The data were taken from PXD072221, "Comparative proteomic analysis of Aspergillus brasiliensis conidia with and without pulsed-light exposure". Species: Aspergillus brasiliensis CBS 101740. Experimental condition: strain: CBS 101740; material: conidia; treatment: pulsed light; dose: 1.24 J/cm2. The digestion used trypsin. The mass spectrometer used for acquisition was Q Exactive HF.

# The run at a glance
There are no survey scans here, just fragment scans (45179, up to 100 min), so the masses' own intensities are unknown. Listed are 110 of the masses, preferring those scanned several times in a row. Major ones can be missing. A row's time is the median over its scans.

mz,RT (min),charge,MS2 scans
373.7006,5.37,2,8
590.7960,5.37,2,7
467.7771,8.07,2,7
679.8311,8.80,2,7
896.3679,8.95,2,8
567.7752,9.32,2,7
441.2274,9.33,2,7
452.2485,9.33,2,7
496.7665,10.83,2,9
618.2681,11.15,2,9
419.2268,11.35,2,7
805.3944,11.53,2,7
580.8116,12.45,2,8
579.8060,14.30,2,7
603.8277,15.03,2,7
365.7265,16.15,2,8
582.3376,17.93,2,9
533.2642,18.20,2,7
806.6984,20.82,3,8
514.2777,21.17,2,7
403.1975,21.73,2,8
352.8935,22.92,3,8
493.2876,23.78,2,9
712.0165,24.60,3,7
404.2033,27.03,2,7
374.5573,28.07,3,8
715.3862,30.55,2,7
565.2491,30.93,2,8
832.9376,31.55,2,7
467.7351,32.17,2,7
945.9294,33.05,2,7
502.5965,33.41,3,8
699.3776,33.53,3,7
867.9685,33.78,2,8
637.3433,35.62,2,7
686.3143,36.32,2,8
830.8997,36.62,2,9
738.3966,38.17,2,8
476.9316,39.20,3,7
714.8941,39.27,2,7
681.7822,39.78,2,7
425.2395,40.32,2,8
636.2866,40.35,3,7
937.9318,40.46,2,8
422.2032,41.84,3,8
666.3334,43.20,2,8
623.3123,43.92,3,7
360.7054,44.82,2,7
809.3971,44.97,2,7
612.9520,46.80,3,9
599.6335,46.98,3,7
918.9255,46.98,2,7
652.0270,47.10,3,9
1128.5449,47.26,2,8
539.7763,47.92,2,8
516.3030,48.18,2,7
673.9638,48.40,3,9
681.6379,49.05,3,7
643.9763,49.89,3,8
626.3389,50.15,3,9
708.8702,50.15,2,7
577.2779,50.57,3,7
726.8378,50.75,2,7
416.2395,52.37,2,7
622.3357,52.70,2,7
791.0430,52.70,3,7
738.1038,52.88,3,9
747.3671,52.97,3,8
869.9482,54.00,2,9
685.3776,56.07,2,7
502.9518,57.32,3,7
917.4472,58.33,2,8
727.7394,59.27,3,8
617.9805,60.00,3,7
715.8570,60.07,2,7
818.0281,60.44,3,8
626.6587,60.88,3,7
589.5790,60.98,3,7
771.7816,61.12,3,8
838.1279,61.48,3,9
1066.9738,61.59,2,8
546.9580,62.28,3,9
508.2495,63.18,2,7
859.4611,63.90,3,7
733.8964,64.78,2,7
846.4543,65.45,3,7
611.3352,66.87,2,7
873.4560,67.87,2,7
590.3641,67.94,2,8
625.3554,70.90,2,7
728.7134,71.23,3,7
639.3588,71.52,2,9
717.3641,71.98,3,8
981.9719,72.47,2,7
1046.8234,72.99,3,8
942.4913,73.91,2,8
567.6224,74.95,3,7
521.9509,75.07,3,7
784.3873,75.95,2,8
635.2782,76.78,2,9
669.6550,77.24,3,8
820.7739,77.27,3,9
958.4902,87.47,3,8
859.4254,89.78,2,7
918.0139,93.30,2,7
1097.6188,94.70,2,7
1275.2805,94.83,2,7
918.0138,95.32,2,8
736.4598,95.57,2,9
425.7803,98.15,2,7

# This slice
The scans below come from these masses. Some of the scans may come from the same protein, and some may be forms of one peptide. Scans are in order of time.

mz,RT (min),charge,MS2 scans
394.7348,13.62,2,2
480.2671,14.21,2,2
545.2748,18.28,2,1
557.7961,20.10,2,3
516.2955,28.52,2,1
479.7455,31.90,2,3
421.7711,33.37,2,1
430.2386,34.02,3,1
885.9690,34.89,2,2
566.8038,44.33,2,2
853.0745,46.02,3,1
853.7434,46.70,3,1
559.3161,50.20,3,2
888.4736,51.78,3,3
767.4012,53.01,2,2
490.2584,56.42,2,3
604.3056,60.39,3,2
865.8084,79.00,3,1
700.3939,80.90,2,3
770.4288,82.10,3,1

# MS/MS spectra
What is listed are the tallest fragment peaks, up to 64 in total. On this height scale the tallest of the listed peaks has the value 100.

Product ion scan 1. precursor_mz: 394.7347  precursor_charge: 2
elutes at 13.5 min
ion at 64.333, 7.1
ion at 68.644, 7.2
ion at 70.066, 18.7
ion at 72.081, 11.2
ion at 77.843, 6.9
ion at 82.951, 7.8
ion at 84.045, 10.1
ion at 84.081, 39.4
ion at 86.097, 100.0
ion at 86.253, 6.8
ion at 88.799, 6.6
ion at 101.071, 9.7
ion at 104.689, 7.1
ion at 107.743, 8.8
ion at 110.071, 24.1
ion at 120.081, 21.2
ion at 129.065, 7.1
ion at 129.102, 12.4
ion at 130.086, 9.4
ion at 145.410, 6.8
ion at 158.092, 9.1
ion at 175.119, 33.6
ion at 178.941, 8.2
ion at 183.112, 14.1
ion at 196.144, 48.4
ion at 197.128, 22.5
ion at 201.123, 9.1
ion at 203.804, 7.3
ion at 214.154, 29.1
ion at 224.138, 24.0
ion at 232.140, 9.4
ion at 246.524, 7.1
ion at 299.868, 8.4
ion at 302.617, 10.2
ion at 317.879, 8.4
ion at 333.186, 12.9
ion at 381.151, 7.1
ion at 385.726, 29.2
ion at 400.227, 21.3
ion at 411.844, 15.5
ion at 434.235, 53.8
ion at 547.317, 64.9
Proposed peptides:
#1 QIITTGR 0.99
From: mitochondrial processing peptidase (ASPBRDRAFT_52481, A0A1L9URW4)
Explained peaks:
imm(Q-NH3) 84.045
imm(L/I) 86.097
a1 101.071
y1-NH3 158.092
y1 175.119
a2 214.154
b2-H2O 224.138
y2 232.140
y3 333.186
p-H2O++ 385.726
y4 434.235
y5 547.317

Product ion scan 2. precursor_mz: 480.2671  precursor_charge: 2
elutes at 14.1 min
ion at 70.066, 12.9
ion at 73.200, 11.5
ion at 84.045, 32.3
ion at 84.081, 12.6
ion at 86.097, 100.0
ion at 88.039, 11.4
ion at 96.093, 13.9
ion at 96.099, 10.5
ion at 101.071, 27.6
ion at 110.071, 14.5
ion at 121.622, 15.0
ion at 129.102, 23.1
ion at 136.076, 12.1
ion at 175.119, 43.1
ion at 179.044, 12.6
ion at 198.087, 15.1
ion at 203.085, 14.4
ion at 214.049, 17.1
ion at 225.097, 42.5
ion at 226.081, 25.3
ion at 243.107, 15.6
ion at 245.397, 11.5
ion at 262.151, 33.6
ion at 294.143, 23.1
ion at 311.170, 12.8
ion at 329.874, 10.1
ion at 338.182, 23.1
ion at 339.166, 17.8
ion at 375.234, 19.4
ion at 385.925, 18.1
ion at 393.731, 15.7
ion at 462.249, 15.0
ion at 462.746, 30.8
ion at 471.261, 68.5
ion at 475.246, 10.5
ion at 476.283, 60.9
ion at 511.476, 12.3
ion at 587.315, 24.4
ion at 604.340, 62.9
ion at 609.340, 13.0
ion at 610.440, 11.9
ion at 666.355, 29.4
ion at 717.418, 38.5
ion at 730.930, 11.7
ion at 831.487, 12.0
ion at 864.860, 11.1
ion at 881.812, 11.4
Proposed peptides:
#1 QNIQTISR 0.99
From: mitochondrial processing peptidase (ASPBRDRAFT_52481, A0A1L9URW4)
Explained peaks:
imm(Q-NH3) 84.045
imm(L/I) 86.097
a1 101.071
y1 175.119
b2-H2O 225.097
b2-NH3 226.081
b2 243.107
y2 262.151
b3-H2O 338.182
b3-NH3 339.166
y3 375.234
p-H2O++ 471.261
y4 476.283
y5-NH3 587.315
y5 604.340
y6 717.418

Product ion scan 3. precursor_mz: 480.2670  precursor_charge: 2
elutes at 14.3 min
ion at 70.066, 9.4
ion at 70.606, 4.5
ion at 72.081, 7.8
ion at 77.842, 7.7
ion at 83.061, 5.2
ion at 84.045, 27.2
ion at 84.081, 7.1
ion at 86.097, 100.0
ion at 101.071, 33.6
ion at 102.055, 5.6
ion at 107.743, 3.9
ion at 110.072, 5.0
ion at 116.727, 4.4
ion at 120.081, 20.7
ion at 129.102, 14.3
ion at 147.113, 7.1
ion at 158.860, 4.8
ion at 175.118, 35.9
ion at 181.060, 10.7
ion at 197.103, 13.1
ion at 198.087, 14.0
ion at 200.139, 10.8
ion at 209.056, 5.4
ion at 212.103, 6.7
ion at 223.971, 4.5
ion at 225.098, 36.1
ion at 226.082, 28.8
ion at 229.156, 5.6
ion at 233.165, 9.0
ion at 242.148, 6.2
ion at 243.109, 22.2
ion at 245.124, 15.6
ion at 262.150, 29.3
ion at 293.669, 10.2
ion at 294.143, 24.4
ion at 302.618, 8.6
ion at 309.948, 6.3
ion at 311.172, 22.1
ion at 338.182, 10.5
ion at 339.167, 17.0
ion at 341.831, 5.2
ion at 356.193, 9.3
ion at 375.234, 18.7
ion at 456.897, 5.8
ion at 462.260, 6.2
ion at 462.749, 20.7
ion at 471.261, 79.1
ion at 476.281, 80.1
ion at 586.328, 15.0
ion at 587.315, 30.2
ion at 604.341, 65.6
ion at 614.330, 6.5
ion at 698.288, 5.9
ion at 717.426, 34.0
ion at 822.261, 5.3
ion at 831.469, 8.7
The same precursor as scan 2 and at about the same time. The peaks in common include scan 2's b2, y1, y2, y3, y4, y5 and y6.
Proposed peptides:
#1 QNIQTISR 0.99
From: mitochondrial processing peptidase (ASPBRDRAFT_52481, A0A1L9URW4)
Explained peaks:
imm(Q-NH3) 84.045
imm(L/I) 86.097
a1 101.071
y1 175.118
b2-H2O 225.098
b2-NH3 226.082
int IQ 242.148
b2 243.109
y2-NH3 245.124
y2 262.150
y5-H2O++ 293.669
b3-H2O 338.182
b3-NH3 339.167
b3 356.193
y3 375.234
p-H2O++ 471.261
y4 476.281
y5-H2O 586.328
y5-NH3 587.315
y5 604.341
y6 717.426
y7 831.469

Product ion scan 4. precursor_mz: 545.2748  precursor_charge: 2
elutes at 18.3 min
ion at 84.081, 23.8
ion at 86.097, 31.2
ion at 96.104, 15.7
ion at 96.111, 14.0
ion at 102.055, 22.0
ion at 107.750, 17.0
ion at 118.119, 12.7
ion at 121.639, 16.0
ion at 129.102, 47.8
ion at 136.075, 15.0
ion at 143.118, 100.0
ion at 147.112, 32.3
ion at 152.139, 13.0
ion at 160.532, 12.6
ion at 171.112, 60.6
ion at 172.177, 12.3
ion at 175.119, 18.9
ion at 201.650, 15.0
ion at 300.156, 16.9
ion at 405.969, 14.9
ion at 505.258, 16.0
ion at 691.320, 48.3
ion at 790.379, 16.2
Proposed peptides:
#1 GIEVGESAAEK 0.99
From: LEA domain protein (ASPBRDRAFT_117972, A0A1L9UWK3)
Explained peaks:
imm(K-NH3) 84.081
imm(L/I) 86.097
imm(E) 102.055
y1-H2O 129.102
a2 143.118
y1 147.112
b2 171.112
b3 300.156
y5 505.258
y7 691.320
y8 790.379

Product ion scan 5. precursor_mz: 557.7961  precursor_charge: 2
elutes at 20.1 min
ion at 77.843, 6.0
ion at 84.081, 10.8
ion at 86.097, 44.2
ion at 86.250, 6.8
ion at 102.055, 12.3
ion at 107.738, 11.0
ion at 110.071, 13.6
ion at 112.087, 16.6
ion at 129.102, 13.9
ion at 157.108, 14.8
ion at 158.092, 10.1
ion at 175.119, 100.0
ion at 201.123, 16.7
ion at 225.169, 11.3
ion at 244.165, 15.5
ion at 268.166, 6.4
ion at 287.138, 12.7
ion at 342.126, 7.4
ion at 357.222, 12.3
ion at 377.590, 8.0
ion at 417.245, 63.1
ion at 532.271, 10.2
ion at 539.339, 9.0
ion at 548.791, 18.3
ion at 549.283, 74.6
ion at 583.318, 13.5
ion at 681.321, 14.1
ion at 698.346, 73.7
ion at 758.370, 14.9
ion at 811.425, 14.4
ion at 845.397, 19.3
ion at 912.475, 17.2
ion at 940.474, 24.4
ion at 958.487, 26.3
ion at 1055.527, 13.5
Proposed peptides:
#1 RLSPEDIER 0.99
From: mitochondrial processing peptidase (ASPBRDRAFT_52481, A0A1L9URW4)
Explained peaks:
imm(L/I) 86.097
imm(E) 102.055
imm(R-NH3) 112.087
y1-H2O 157.108
y1-NH3 158.092
y1 175.119
int LS 201.123
y2-NH3 287.138
b3 357.222
y3 417.245
y4 532.271
p-H2O++ 548.791
p-NH3++ 549.283
b5 583.318
b6-NH3 681.321
b6 698.346
y6 758.370
b7 811.425
y7 845.397
a8 912.475
b8 940.474
y8 958.487

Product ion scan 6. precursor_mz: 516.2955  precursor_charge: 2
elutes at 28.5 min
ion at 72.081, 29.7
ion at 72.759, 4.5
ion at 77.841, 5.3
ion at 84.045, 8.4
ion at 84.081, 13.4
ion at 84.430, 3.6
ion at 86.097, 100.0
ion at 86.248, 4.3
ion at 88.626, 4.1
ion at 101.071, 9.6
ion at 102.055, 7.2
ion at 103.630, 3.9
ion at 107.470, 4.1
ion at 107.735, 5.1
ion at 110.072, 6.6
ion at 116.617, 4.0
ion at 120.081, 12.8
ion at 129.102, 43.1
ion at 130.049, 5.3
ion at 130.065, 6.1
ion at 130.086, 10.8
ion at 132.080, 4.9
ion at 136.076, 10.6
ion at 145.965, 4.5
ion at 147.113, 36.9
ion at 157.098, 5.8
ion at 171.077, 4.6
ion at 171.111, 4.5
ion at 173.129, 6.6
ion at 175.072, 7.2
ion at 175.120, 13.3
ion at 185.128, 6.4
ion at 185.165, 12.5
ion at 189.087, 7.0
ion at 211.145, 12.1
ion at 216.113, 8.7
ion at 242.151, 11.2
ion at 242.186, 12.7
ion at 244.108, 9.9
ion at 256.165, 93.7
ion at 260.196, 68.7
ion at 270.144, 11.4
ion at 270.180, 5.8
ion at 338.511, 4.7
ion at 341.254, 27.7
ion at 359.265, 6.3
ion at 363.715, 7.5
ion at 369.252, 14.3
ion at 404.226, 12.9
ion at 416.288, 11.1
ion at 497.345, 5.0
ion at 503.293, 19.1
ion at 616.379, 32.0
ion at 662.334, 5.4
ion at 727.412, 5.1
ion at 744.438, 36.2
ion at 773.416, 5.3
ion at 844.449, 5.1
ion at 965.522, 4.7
Proposed peptides:
#1 SSIQLVQTR 0.99
From: glutamate-5-semialdehyde dehydrogenase (ASPBRDRAFT_135571, A0A1L9U755)
Explained peaks:
imm(V) 72.081
imm(Q-NH3) 84.045
imm(L/I) 86.097
imm(Q) 101.071
b2 175.072
y1 175.120
b3-H2O 270.144
y6-H2O++ 363.715
y3 404.226
y4 503.293
y5 616.379
y6-NH3 727.412
y6 744.438

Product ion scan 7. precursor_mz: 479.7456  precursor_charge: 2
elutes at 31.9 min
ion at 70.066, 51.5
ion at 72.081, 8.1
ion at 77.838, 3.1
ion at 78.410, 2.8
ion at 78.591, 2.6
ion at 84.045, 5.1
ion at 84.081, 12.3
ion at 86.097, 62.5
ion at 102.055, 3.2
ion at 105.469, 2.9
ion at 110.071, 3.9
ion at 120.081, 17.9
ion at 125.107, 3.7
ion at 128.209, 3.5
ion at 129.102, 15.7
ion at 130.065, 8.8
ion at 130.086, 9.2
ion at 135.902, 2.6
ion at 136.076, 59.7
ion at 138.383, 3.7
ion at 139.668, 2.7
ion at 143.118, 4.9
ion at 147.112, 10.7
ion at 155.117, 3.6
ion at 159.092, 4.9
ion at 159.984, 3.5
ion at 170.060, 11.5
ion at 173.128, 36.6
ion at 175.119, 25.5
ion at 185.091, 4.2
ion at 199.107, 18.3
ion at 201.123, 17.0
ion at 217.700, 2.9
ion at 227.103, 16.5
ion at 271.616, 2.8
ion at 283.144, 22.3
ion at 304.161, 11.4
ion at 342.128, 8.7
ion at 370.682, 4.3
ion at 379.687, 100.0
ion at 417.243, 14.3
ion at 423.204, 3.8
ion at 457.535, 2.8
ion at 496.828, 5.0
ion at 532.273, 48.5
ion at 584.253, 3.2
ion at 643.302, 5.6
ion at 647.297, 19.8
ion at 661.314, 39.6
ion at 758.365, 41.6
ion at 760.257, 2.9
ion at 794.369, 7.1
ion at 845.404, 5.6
Relative to scan 5, this peptide measures about 156.10 Da lighter. Recurring here: that scan's y1, y3, y4, y6 and y7. Shifted by that mass: scan 5's b3 to 201.123 (b2 here).
Proposed peptides:
#1 LSPEDIER 0.99
From: mitochondrial processing peptidase (ASPBRDRAFT_52481, A0A1L9URW4)
Explained peaks:
imm(P) 70.066
imm(E-H2O) 84.045
imm(L/I) 86.097
imm(E) 102.055
a2 173.128
y1 175.119
int SP 185.091
int PE-CO 199.107
b2 201.123
int PE 227.103
y2 304.161
int PED 342.128
y6-H2O++ 370.682
y6++ 379.687
y3 417.243
y7++ 423.204
y4 532.273
int PEDIE 584.253
y5-H2O 643.302
y5 661.314
y6 758.365
y7 845.404

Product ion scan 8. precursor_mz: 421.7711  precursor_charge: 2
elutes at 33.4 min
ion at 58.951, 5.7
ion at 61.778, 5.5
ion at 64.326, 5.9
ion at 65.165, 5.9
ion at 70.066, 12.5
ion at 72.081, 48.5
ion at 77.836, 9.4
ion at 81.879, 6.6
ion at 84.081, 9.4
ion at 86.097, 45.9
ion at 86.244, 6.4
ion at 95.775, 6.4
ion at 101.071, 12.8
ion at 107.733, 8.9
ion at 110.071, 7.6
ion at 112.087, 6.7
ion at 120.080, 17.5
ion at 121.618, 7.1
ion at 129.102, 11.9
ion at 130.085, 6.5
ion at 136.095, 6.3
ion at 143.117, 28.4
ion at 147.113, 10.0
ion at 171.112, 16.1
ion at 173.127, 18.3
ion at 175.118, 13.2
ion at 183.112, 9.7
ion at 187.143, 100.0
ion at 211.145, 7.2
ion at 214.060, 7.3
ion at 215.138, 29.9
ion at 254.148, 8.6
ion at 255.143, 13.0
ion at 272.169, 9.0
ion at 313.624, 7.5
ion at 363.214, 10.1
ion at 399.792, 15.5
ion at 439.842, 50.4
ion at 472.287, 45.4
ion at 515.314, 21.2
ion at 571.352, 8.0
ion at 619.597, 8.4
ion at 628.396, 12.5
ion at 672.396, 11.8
Proposed peptides:
#1 TILPTVAK 0.85
#2 none of these 0.15
From: glutamate-5-semialdehyde dehydrogenase (ASPBRDRAFT_135571, A0A1L9U755)
Explained peaks:
imm(P) 70.066
imm(V) 72.081
imm(K-NH3) 84.081
imm(L/I) 86.097
y1-H2O 129.102
y1-NH3 130.085
int VA-CO 143.117
y1 147.113
int VA 171.112
a2 187.143
int LP 211.145
b2 215.138
y5 515.314
y6 628.396

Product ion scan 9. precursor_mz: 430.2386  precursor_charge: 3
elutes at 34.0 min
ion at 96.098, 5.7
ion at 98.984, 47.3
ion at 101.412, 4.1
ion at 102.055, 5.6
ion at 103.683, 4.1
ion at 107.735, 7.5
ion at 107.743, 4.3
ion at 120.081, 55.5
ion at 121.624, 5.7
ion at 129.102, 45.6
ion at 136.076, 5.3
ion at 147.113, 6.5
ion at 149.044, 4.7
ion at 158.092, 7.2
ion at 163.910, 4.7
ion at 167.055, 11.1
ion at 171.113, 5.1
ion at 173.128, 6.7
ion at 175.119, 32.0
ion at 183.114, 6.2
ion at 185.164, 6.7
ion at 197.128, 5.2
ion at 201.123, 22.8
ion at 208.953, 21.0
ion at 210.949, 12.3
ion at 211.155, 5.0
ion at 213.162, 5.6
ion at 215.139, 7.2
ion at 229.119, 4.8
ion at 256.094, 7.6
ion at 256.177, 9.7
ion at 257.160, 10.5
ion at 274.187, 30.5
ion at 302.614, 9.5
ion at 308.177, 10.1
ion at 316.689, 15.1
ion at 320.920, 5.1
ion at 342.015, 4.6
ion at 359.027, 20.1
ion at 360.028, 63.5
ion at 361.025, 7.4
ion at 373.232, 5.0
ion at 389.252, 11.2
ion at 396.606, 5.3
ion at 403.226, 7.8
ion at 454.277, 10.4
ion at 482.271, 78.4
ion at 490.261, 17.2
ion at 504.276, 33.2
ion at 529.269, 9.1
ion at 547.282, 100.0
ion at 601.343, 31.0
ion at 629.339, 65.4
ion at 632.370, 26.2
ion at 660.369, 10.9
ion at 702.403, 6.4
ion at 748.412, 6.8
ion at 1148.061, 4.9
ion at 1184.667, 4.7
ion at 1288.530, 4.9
Proposed peptides:
#1 RVPEFIGSEVR 0.99
From: mitochondrial processing peptidase (ASPBRDRAFT_52481, A0A1L9URW4)
Explained peaks:
imm(E) 102.055
b2-NH3++ 120.081
y1-NH3 158.092
int IG 171.113
y1 175.119
int VP 197.128
int EV-CO 201.123
int EV 229.119
b2 256.177
y2-NH3 257.160
y2 274.187
y3 403.226
a4 454.277
b4 482.271
y4 490.261
y5-H2O 529.269
y5 547.282
a5 601.343
b5 629.339
y6 660.369

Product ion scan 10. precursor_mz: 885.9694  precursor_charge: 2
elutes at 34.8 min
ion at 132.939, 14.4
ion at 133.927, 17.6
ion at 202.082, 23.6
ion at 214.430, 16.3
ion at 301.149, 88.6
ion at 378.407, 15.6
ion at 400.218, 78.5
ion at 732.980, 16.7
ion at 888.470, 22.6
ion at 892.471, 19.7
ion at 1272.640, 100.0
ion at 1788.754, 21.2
Proposed peptides:
#1 SNVVVPESAPVTGASQTK 0.90
From: Thiamine thiazole synthase (ASPBRDRAFT_112378, A0A1L9V0Z5)
Explained peaks:
b2 202.082
b3 301.149
b4 400.218
y9 888.470
y13 1272.640

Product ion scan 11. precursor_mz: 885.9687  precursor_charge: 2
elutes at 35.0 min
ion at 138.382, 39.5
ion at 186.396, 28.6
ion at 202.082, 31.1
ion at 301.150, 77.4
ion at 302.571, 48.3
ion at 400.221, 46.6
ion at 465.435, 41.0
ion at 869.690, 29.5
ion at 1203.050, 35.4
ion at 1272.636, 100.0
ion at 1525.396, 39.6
Same precursor as scan 10 and at about the same time. Shared peaks include scan 10's b2, b3, b4 and y13.
Proposed peptides:
#1 SNVVVPESAPVTGASQTK 0.60
#2 none of these 0.40
From: Thiamine thiazole synthase (ASPBRDRAFT_112378, A0A1L9V0Z5), if the peptide is right
Explained peaks:
b2 202.082
b3 301.150
b4 400.221
y13 1272.636

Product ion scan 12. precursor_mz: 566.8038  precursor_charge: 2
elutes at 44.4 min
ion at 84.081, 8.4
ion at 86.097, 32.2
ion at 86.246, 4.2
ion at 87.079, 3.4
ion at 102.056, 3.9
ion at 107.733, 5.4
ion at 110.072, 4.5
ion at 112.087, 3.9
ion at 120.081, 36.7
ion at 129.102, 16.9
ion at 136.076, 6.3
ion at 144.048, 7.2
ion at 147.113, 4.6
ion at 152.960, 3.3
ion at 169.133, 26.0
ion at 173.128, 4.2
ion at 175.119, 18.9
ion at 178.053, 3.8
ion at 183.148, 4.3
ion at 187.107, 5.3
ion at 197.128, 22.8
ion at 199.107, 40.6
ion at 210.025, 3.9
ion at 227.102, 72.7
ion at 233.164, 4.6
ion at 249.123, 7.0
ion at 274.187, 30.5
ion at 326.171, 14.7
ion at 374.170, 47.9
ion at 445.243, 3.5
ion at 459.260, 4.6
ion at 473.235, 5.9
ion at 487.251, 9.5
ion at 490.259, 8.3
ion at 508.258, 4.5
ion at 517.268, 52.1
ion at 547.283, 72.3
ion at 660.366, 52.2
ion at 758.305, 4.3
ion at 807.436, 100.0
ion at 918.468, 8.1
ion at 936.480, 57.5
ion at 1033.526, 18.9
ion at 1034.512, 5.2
Relative to scan 9, this peptide measures about 156.10 Da lighter. Shared peaks include that scan's y1, y2, y4, y5 and y6. Shifted by that mass: scan 9's b4 to 326.171 (b3 here), b5 to 473.235 (b4 here).
Proposed peptides:
#1 VPEFIGSEVR 0.99
From: mitochondrial processing peptidase (ASPBRDRAFT_52481, A0A1L9URW4)
Explained peaks:
imm(L/I) 86.097
imm(E) 102.056
imm(R-NH3) 112.087
imm(F) 120.081
a2 169.133
y1 175.119
b2 197.128
int PE-CO 199.107
int PE 227.102
y2 274.187
b3 326.171
int PEF 374.170
a4 445.243
b4 473.235
int PEFI 487.251
y4 490.259
y9-H2O++ 508.258
y9++ 517.268
y5 547.283
y6 660.366
y7 807.436
y8-H2O 918.468
y8 936.480
y9 1033.526

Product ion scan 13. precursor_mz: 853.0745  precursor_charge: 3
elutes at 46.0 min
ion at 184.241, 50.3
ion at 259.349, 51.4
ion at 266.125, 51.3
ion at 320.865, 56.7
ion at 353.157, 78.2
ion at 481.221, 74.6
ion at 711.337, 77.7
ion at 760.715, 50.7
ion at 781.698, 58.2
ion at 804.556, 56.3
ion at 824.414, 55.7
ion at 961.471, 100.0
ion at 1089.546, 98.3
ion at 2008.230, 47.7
Proposed peptides:
#1 SQHQLELEIENM[Oxidation]GAHLNAYTSR 0.90
From: mitochondrial processing peptidase (ASPBRDRAFT_52481, A0A1L9URW4)
Explained peaks:
int QH 266.125
b3 353.157
b4 481.221
y6 711.337
y7 824.414
y8 961.471
y10 1089.546

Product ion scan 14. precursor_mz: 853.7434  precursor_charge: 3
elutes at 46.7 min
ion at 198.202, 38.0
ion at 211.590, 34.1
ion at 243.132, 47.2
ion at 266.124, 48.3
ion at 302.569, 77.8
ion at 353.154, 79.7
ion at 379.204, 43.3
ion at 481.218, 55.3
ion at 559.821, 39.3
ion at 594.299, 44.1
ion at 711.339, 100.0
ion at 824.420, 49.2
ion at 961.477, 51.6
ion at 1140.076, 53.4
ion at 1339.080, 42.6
Proposed peptides:
#1 SQHQLELEIENM[Oxidation]GAHLNAYTSR as its M+2 isotope 0.85
#2 none of these 0.15
From: mitochondrial processing peptidase (ASPBRDRAFT_52481, A0A1L9URW4)
Explained peaks:
int LE 243.132
int QH 266.124
b3 353.154
int HQL 379.204
b4 481.218
b5 594.299
y6 711.339
y7 824.420
y8 961.477

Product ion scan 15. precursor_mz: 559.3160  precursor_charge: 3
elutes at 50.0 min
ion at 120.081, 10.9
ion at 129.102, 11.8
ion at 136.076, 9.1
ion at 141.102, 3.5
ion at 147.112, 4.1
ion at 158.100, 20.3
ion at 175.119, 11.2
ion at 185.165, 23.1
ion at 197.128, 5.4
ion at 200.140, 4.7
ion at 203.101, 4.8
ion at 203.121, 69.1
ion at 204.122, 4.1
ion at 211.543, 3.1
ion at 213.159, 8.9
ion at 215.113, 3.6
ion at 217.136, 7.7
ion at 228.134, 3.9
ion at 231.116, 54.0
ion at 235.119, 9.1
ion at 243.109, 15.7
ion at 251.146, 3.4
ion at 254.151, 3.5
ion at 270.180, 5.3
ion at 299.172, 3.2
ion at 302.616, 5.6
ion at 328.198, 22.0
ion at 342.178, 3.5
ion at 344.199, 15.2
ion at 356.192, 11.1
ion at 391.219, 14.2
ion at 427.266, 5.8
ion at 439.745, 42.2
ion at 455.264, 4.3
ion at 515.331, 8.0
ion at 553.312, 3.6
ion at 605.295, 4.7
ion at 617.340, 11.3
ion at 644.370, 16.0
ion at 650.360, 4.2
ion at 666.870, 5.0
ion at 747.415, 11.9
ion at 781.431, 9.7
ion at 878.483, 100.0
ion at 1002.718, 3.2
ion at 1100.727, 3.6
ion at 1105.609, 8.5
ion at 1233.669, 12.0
Proposed peptides:
#1 MVLVGAGGIPHEQLVR 0.99
From: mitochondrial processing peptidase (ASPBRDRAFT_52481, A0A1L9URW4)
Explained peaks:
y1 175.119
int VL-CO 185.165
a2 203.121
int VL 213.159
int VGA 228.134
b2 231.116
int PH 235.119
int GAGG 243.109
int LVG 270.180
int AGGI 299.172
b3 344.199
y6++ 391.219
y7++ 439.745
y4 515.331
y10++ 553.312
y12++ 617.340
y5 644.370
y13++ 666.870
y6 781.431
y7 878.483
y10 1105.609
y12 1233.669

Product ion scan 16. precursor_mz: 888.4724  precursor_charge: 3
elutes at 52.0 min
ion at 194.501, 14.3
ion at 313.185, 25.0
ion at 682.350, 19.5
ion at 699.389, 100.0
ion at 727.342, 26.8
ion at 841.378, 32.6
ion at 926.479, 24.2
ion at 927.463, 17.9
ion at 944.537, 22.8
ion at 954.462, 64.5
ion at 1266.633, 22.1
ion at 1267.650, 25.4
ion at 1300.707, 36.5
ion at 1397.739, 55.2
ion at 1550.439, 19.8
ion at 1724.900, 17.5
Proposed peptides:
#1 LAEEHFGGLPSKPPTSAALALTAEQK 0.60
#2 none of these 0.40
From: mitochondrial processing peptidase (ASPBRDRAFT_52481, A0A1L9URW4), if the peptide is right
Explained peaks:
int PSK 313.185
b13++ 682.350
y14++ 699.389
b6 727.342
b8 841.378
y9 944.537
b9 954.462
b12 1266.633
y13 1300.707
y14 1397.739

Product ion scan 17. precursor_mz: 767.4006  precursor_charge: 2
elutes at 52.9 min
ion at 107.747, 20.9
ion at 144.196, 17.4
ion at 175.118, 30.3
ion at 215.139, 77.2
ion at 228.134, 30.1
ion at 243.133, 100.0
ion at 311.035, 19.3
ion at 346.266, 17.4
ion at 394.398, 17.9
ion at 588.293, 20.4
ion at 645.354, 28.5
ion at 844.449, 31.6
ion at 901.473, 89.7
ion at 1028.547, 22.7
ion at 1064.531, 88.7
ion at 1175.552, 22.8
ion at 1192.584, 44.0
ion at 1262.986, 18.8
Proposed peptides:
#1 ELVQYGAQEVLER 0.99
From: Arp2/3 complex 34 kDa subunit (ASPBRDRAFT_40167, A0A1L9UTK4)
Explained peaks:
y1 175.118
a2 215.139
int VQ 228.134
b2 243.133
y5 645.354
y7 844.449
y8 901.473
y9 1064.531
y10 1192.584

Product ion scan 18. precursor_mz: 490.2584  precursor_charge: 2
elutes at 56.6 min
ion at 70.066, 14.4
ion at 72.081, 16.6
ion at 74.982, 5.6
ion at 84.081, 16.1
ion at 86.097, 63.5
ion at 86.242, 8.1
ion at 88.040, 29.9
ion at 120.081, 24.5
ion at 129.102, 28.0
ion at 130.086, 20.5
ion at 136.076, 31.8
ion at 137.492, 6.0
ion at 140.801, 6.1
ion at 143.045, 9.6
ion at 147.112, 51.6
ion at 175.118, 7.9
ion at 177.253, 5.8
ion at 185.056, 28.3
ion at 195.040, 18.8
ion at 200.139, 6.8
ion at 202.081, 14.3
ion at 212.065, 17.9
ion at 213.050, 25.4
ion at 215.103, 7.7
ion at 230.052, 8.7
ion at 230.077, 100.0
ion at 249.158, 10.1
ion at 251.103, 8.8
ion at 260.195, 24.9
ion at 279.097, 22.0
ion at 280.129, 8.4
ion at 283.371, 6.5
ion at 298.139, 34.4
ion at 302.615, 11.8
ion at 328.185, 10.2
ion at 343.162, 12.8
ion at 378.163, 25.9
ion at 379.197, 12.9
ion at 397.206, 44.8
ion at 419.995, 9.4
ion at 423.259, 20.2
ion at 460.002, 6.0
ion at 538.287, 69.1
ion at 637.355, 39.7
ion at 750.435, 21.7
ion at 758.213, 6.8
Proposed peptides:
#1 DNLVDYIK 0.99
From: mitochondrial processing peptidase (ASPBRDRAFT_52481, A0A1L9URW4)
Explained peaks:
imm(V) 72.081
imm(K-NH3) 84.081
imm(L/I) 86.097
a1 88.040
y1-H2O 129.102
y1-NH3 130.086
imm(Y) 136.076
y1 147.112
a2 202.081
b2-H2O 212.065
b2-NH3 213.050
int VD 215.103
b2 230.077
int DY-CO 251.103
y2 260.195
int DY 279.097
int LVD 328.185
b3 343.162
int VDY 378.163
y3 423.259
y4 538.287
y5 637.355
y6 750.435

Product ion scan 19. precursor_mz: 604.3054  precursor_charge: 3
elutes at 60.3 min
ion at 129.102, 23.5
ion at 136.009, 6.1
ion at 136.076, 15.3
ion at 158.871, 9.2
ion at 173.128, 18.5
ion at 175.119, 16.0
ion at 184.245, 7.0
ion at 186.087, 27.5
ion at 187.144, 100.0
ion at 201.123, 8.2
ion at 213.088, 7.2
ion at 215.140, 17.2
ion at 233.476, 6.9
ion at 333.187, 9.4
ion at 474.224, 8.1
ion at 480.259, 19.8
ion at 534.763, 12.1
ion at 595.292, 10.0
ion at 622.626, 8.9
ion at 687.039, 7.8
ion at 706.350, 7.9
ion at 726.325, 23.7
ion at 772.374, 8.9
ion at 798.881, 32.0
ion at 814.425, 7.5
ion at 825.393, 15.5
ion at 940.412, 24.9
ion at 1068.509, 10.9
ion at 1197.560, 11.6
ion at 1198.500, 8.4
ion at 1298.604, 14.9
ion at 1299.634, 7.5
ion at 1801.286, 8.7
Proposed peptides:
#1 TIGQITEKDVMDFASR 0.99
From: mitochondrial processing peptidase (ASPBRDRAFT_52481, A0A1L9URW4)
Explained peaks:
y1 175.119
int GQ 186.087
a2 187.144
b2 215.140
y3 333.187
y4 480.259
y9++ 534.763
y5 595.292
y12++ 706.350
y6 726.325
y14++ 798.881
y7 825.393
y8 940.412
y9 1068.509
y10 1197.560
y11 1298.604

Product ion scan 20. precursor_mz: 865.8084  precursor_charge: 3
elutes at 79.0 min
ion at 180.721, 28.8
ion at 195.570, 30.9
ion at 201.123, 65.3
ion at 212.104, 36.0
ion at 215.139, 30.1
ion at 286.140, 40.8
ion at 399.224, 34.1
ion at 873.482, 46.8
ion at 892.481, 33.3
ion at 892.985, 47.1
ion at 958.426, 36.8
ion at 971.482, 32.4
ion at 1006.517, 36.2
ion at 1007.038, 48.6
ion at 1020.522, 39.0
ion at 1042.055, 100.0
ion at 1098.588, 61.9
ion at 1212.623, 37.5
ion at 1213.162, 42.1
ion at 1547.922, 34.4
Proposed peptides:
#1 AVDILADILQNSKLEPTAIERER as its M+1 isotope 0.60
#2 none of these 0.40
From: mitochondrial processing peptidase (ASPBRDRAFT_52481, A0A1L9URW4), if the peptide is right
Explained peaks:
b3 286.140
b4 399.224
y15++ 892.481
y15++ M+1 892.985
y17++ 1006.517
y18++ 1042.055
y19++ 1098.588

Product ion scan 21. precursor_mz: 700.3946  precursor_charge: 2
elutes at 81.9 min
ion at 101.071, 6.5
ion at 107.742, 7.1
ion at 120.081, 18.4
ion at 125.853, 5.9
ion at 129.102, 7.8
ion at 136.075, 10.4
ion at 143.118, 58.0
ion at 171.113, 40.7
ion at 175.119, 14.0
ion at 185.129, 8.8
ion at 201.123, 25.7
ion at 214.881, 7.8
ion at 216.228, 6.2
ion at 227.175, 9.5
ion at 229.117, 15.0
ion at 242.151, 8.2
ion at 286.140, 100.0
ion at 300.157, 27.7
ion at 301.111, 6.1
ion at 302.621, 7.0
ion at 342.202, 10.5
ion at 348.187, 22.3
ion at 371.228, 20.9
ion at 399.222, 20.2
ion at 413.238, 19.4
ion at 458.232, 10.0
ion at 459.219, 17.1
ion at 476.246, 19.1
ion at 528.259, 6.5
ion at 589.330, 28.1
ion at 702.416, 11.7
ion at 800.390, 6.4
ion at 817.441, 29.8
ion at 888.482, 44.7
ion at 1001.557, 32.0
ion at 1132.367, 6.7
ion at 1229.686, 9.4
Proposed peptides:
#1 AVDILADILQNSK 0.99
From: mitochondrial processing peptidase (ASPBRDRAFT_52481, A0A1L9URW4)
Explained peaks:
imm(Q) 101.071
y1-H2O 129.102
a2 143.118
b2 171.113
int LA 185.129
int DI-CO 201.123
int IL 227.175
int DI 229.117
int LQ 242.151
b3 286.140
int LAD 300.157
int DIL 342.202
y3 348.187
a4 371.228
b4 399.222
int DILA 413.238
y4-H2O 458.232
y4-NH3 459.219
y4 476.246
y5 589.330
y6 702.416
y7 817.441
y8 888.482
y9 1001.557
y11 1229.686

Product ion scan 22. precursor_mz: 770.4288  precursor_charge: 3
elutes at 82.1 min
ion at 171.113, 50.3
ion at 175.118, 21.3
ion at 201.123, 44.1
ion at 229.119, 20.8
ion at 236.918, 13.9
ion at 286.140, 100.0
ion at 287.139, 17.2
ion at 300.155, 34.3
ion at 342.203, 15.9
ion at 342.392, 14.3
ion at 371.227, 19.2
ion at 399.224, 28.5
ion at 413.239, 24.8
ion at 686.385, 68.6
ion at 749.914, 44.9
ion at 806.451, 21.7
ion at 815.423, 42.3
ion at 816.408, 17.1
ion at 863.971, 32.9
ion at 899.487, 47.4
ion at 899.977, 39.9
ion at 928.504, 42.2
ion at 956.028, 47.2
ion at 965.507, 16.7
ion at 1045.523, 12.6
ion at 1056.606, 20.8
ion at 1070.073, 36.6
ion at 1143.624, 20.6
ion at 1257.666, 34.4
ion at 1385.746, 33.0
Against scan 21, the neutral mass is about 909.49 Da heavier. Recurring here: scan 21's b2, b3 and b4. Shifted by that mass: scan 21's y3 to 1257.666 (y11 here), y4 to 1385.746 (y12 here).
Proposed peptides:
#1 AVDILADILQNSKLEPTAIER 0.99
From: mitochondrial processing peptidase (ASPBRDRAFT_52481, A0A1L9URW4)
Explained peaks:
b2 171.113
y1 175.118
int DI-CO 201.123
int DI 229.119
b3 286.140
y2-NH3 287.139
int LAD 300.155
int DIL 342.203
a4 371.227
b4 399.224
int DILA 413.239
y6 686.385
y13++ 749.914
y14++ 806.451
y7 815.423
y15++ 863.971
y16++ 899.487
y8 928.504
y17++ 956.028
y9 1056.606
y19++ 1070.073
y10 1143.624
y11 1257.666
y12 1385.746

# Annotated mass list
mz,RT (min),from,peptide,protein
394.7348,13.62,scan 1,QIITTGR,mitochondrial processing peptidase (A0A1L9URW4)
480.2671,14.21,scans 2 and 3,QNIQTISR,mitochondrial processing peptidase (A0A1L9URW4)
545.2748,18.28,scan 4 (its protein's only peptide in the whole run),GIEVGESAAEK,LEA domain protein (A0A1L9UWK3) (rests on one peptide)
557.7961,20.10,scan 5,RLSPEDIER,mitochondrial processing peptidase (A0A1L9URW4)
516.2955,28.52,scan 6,SSIQLVQTR,glutamate-5-semialdehyde dehydrogenase (A0A1L9U755)
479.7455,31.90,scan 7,LSPEDIER,mitochondrial processing peptidase (A0A1L9URW4)
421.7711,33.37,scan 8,TILPTVAK,glutamate-5-semialdehyde dehydrogenase (A0A1L9U755)
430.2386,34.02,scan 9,RVPEFIGSEVR,mitochondrial processing peptidase (A0A1L9URW4)
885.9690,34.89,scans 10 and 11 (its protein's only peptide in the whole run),SNVVVPESAPVTGASQTK,Thiamine thiazole synthase (A0A1L9V0Z5) (rests on one peptide)
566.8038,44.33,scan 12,VPEFIGSEVR,mitochondrial processing peptidase (A0A1L9URW4)
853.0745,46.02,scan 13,SQHQLELEIENM[Oxidation]GAHLNAYTSR,mitochondrial processing peptidase (A0A1L9URW4)
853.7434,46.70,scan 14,SQHQLELEIENM[Oxidation]GAHLNAYTSR as its M+2 isotope,mitochondrial processing peptidase (A0A1L9URW4)
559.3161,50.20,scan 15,MVLVGAGGIPHEQLVR,mitochondrial processing peptidase (A0A1L9URW4)
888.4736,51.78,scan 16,LAEEHFGGLPSKPPTSAALALTAEQK (uncertain),"mitochondrial processing peptidase (A0A1L9URW4), if the peptide is right"
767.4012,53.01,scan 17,ELVQYGAQEVLER,Arp2/3 complex 34 kDa subunit (A0A1L9UTK4)
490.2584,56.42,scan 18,DNLVDYIK,mitochondrial processing peptidase (A0A1L9URW4)
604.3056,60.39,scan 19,TIGQITEKDVMDFASR,mitochondrial processing peptidase (A0A1L9URW4)
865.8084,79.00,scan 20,AVDILADILQNSKLEPTAIERER as its M+1 isotope (uncertain),"mitochondrial processing peptidase (A0A1L9URW4), if the peptide is right"
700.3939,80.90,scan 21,AVDILADILQNSK,mitochondrial processing peptidase (A0A1L9URW4)
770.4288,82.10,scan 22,AVDILADILQNSKLEPTAIER,mitochondrial processing peptidase (A0A1L9URW4)

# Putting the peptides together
- Scans 1, 2, 3, 5, 7, 9, 12, 13, 14, 15, 18, 19, 21 and 22: 12 peptides of mitochondrial processing peptidase (ASPBRDRAFT_52481, A0A1L9URW4). These scans cover residues 413-434, 451-471, 514-529, 537-552, 579-589 and 730-761 of its 794 residues. Scans 16 and 20 may belong here too.
- Scans 6 and 8: 2 peptides of glutamate-5-semialdehyde dehydrogenase (ASPBRDRAFT_135571, A0A1L9U755). These scans cover residues 182-190 and 277-284 of its 455 residues.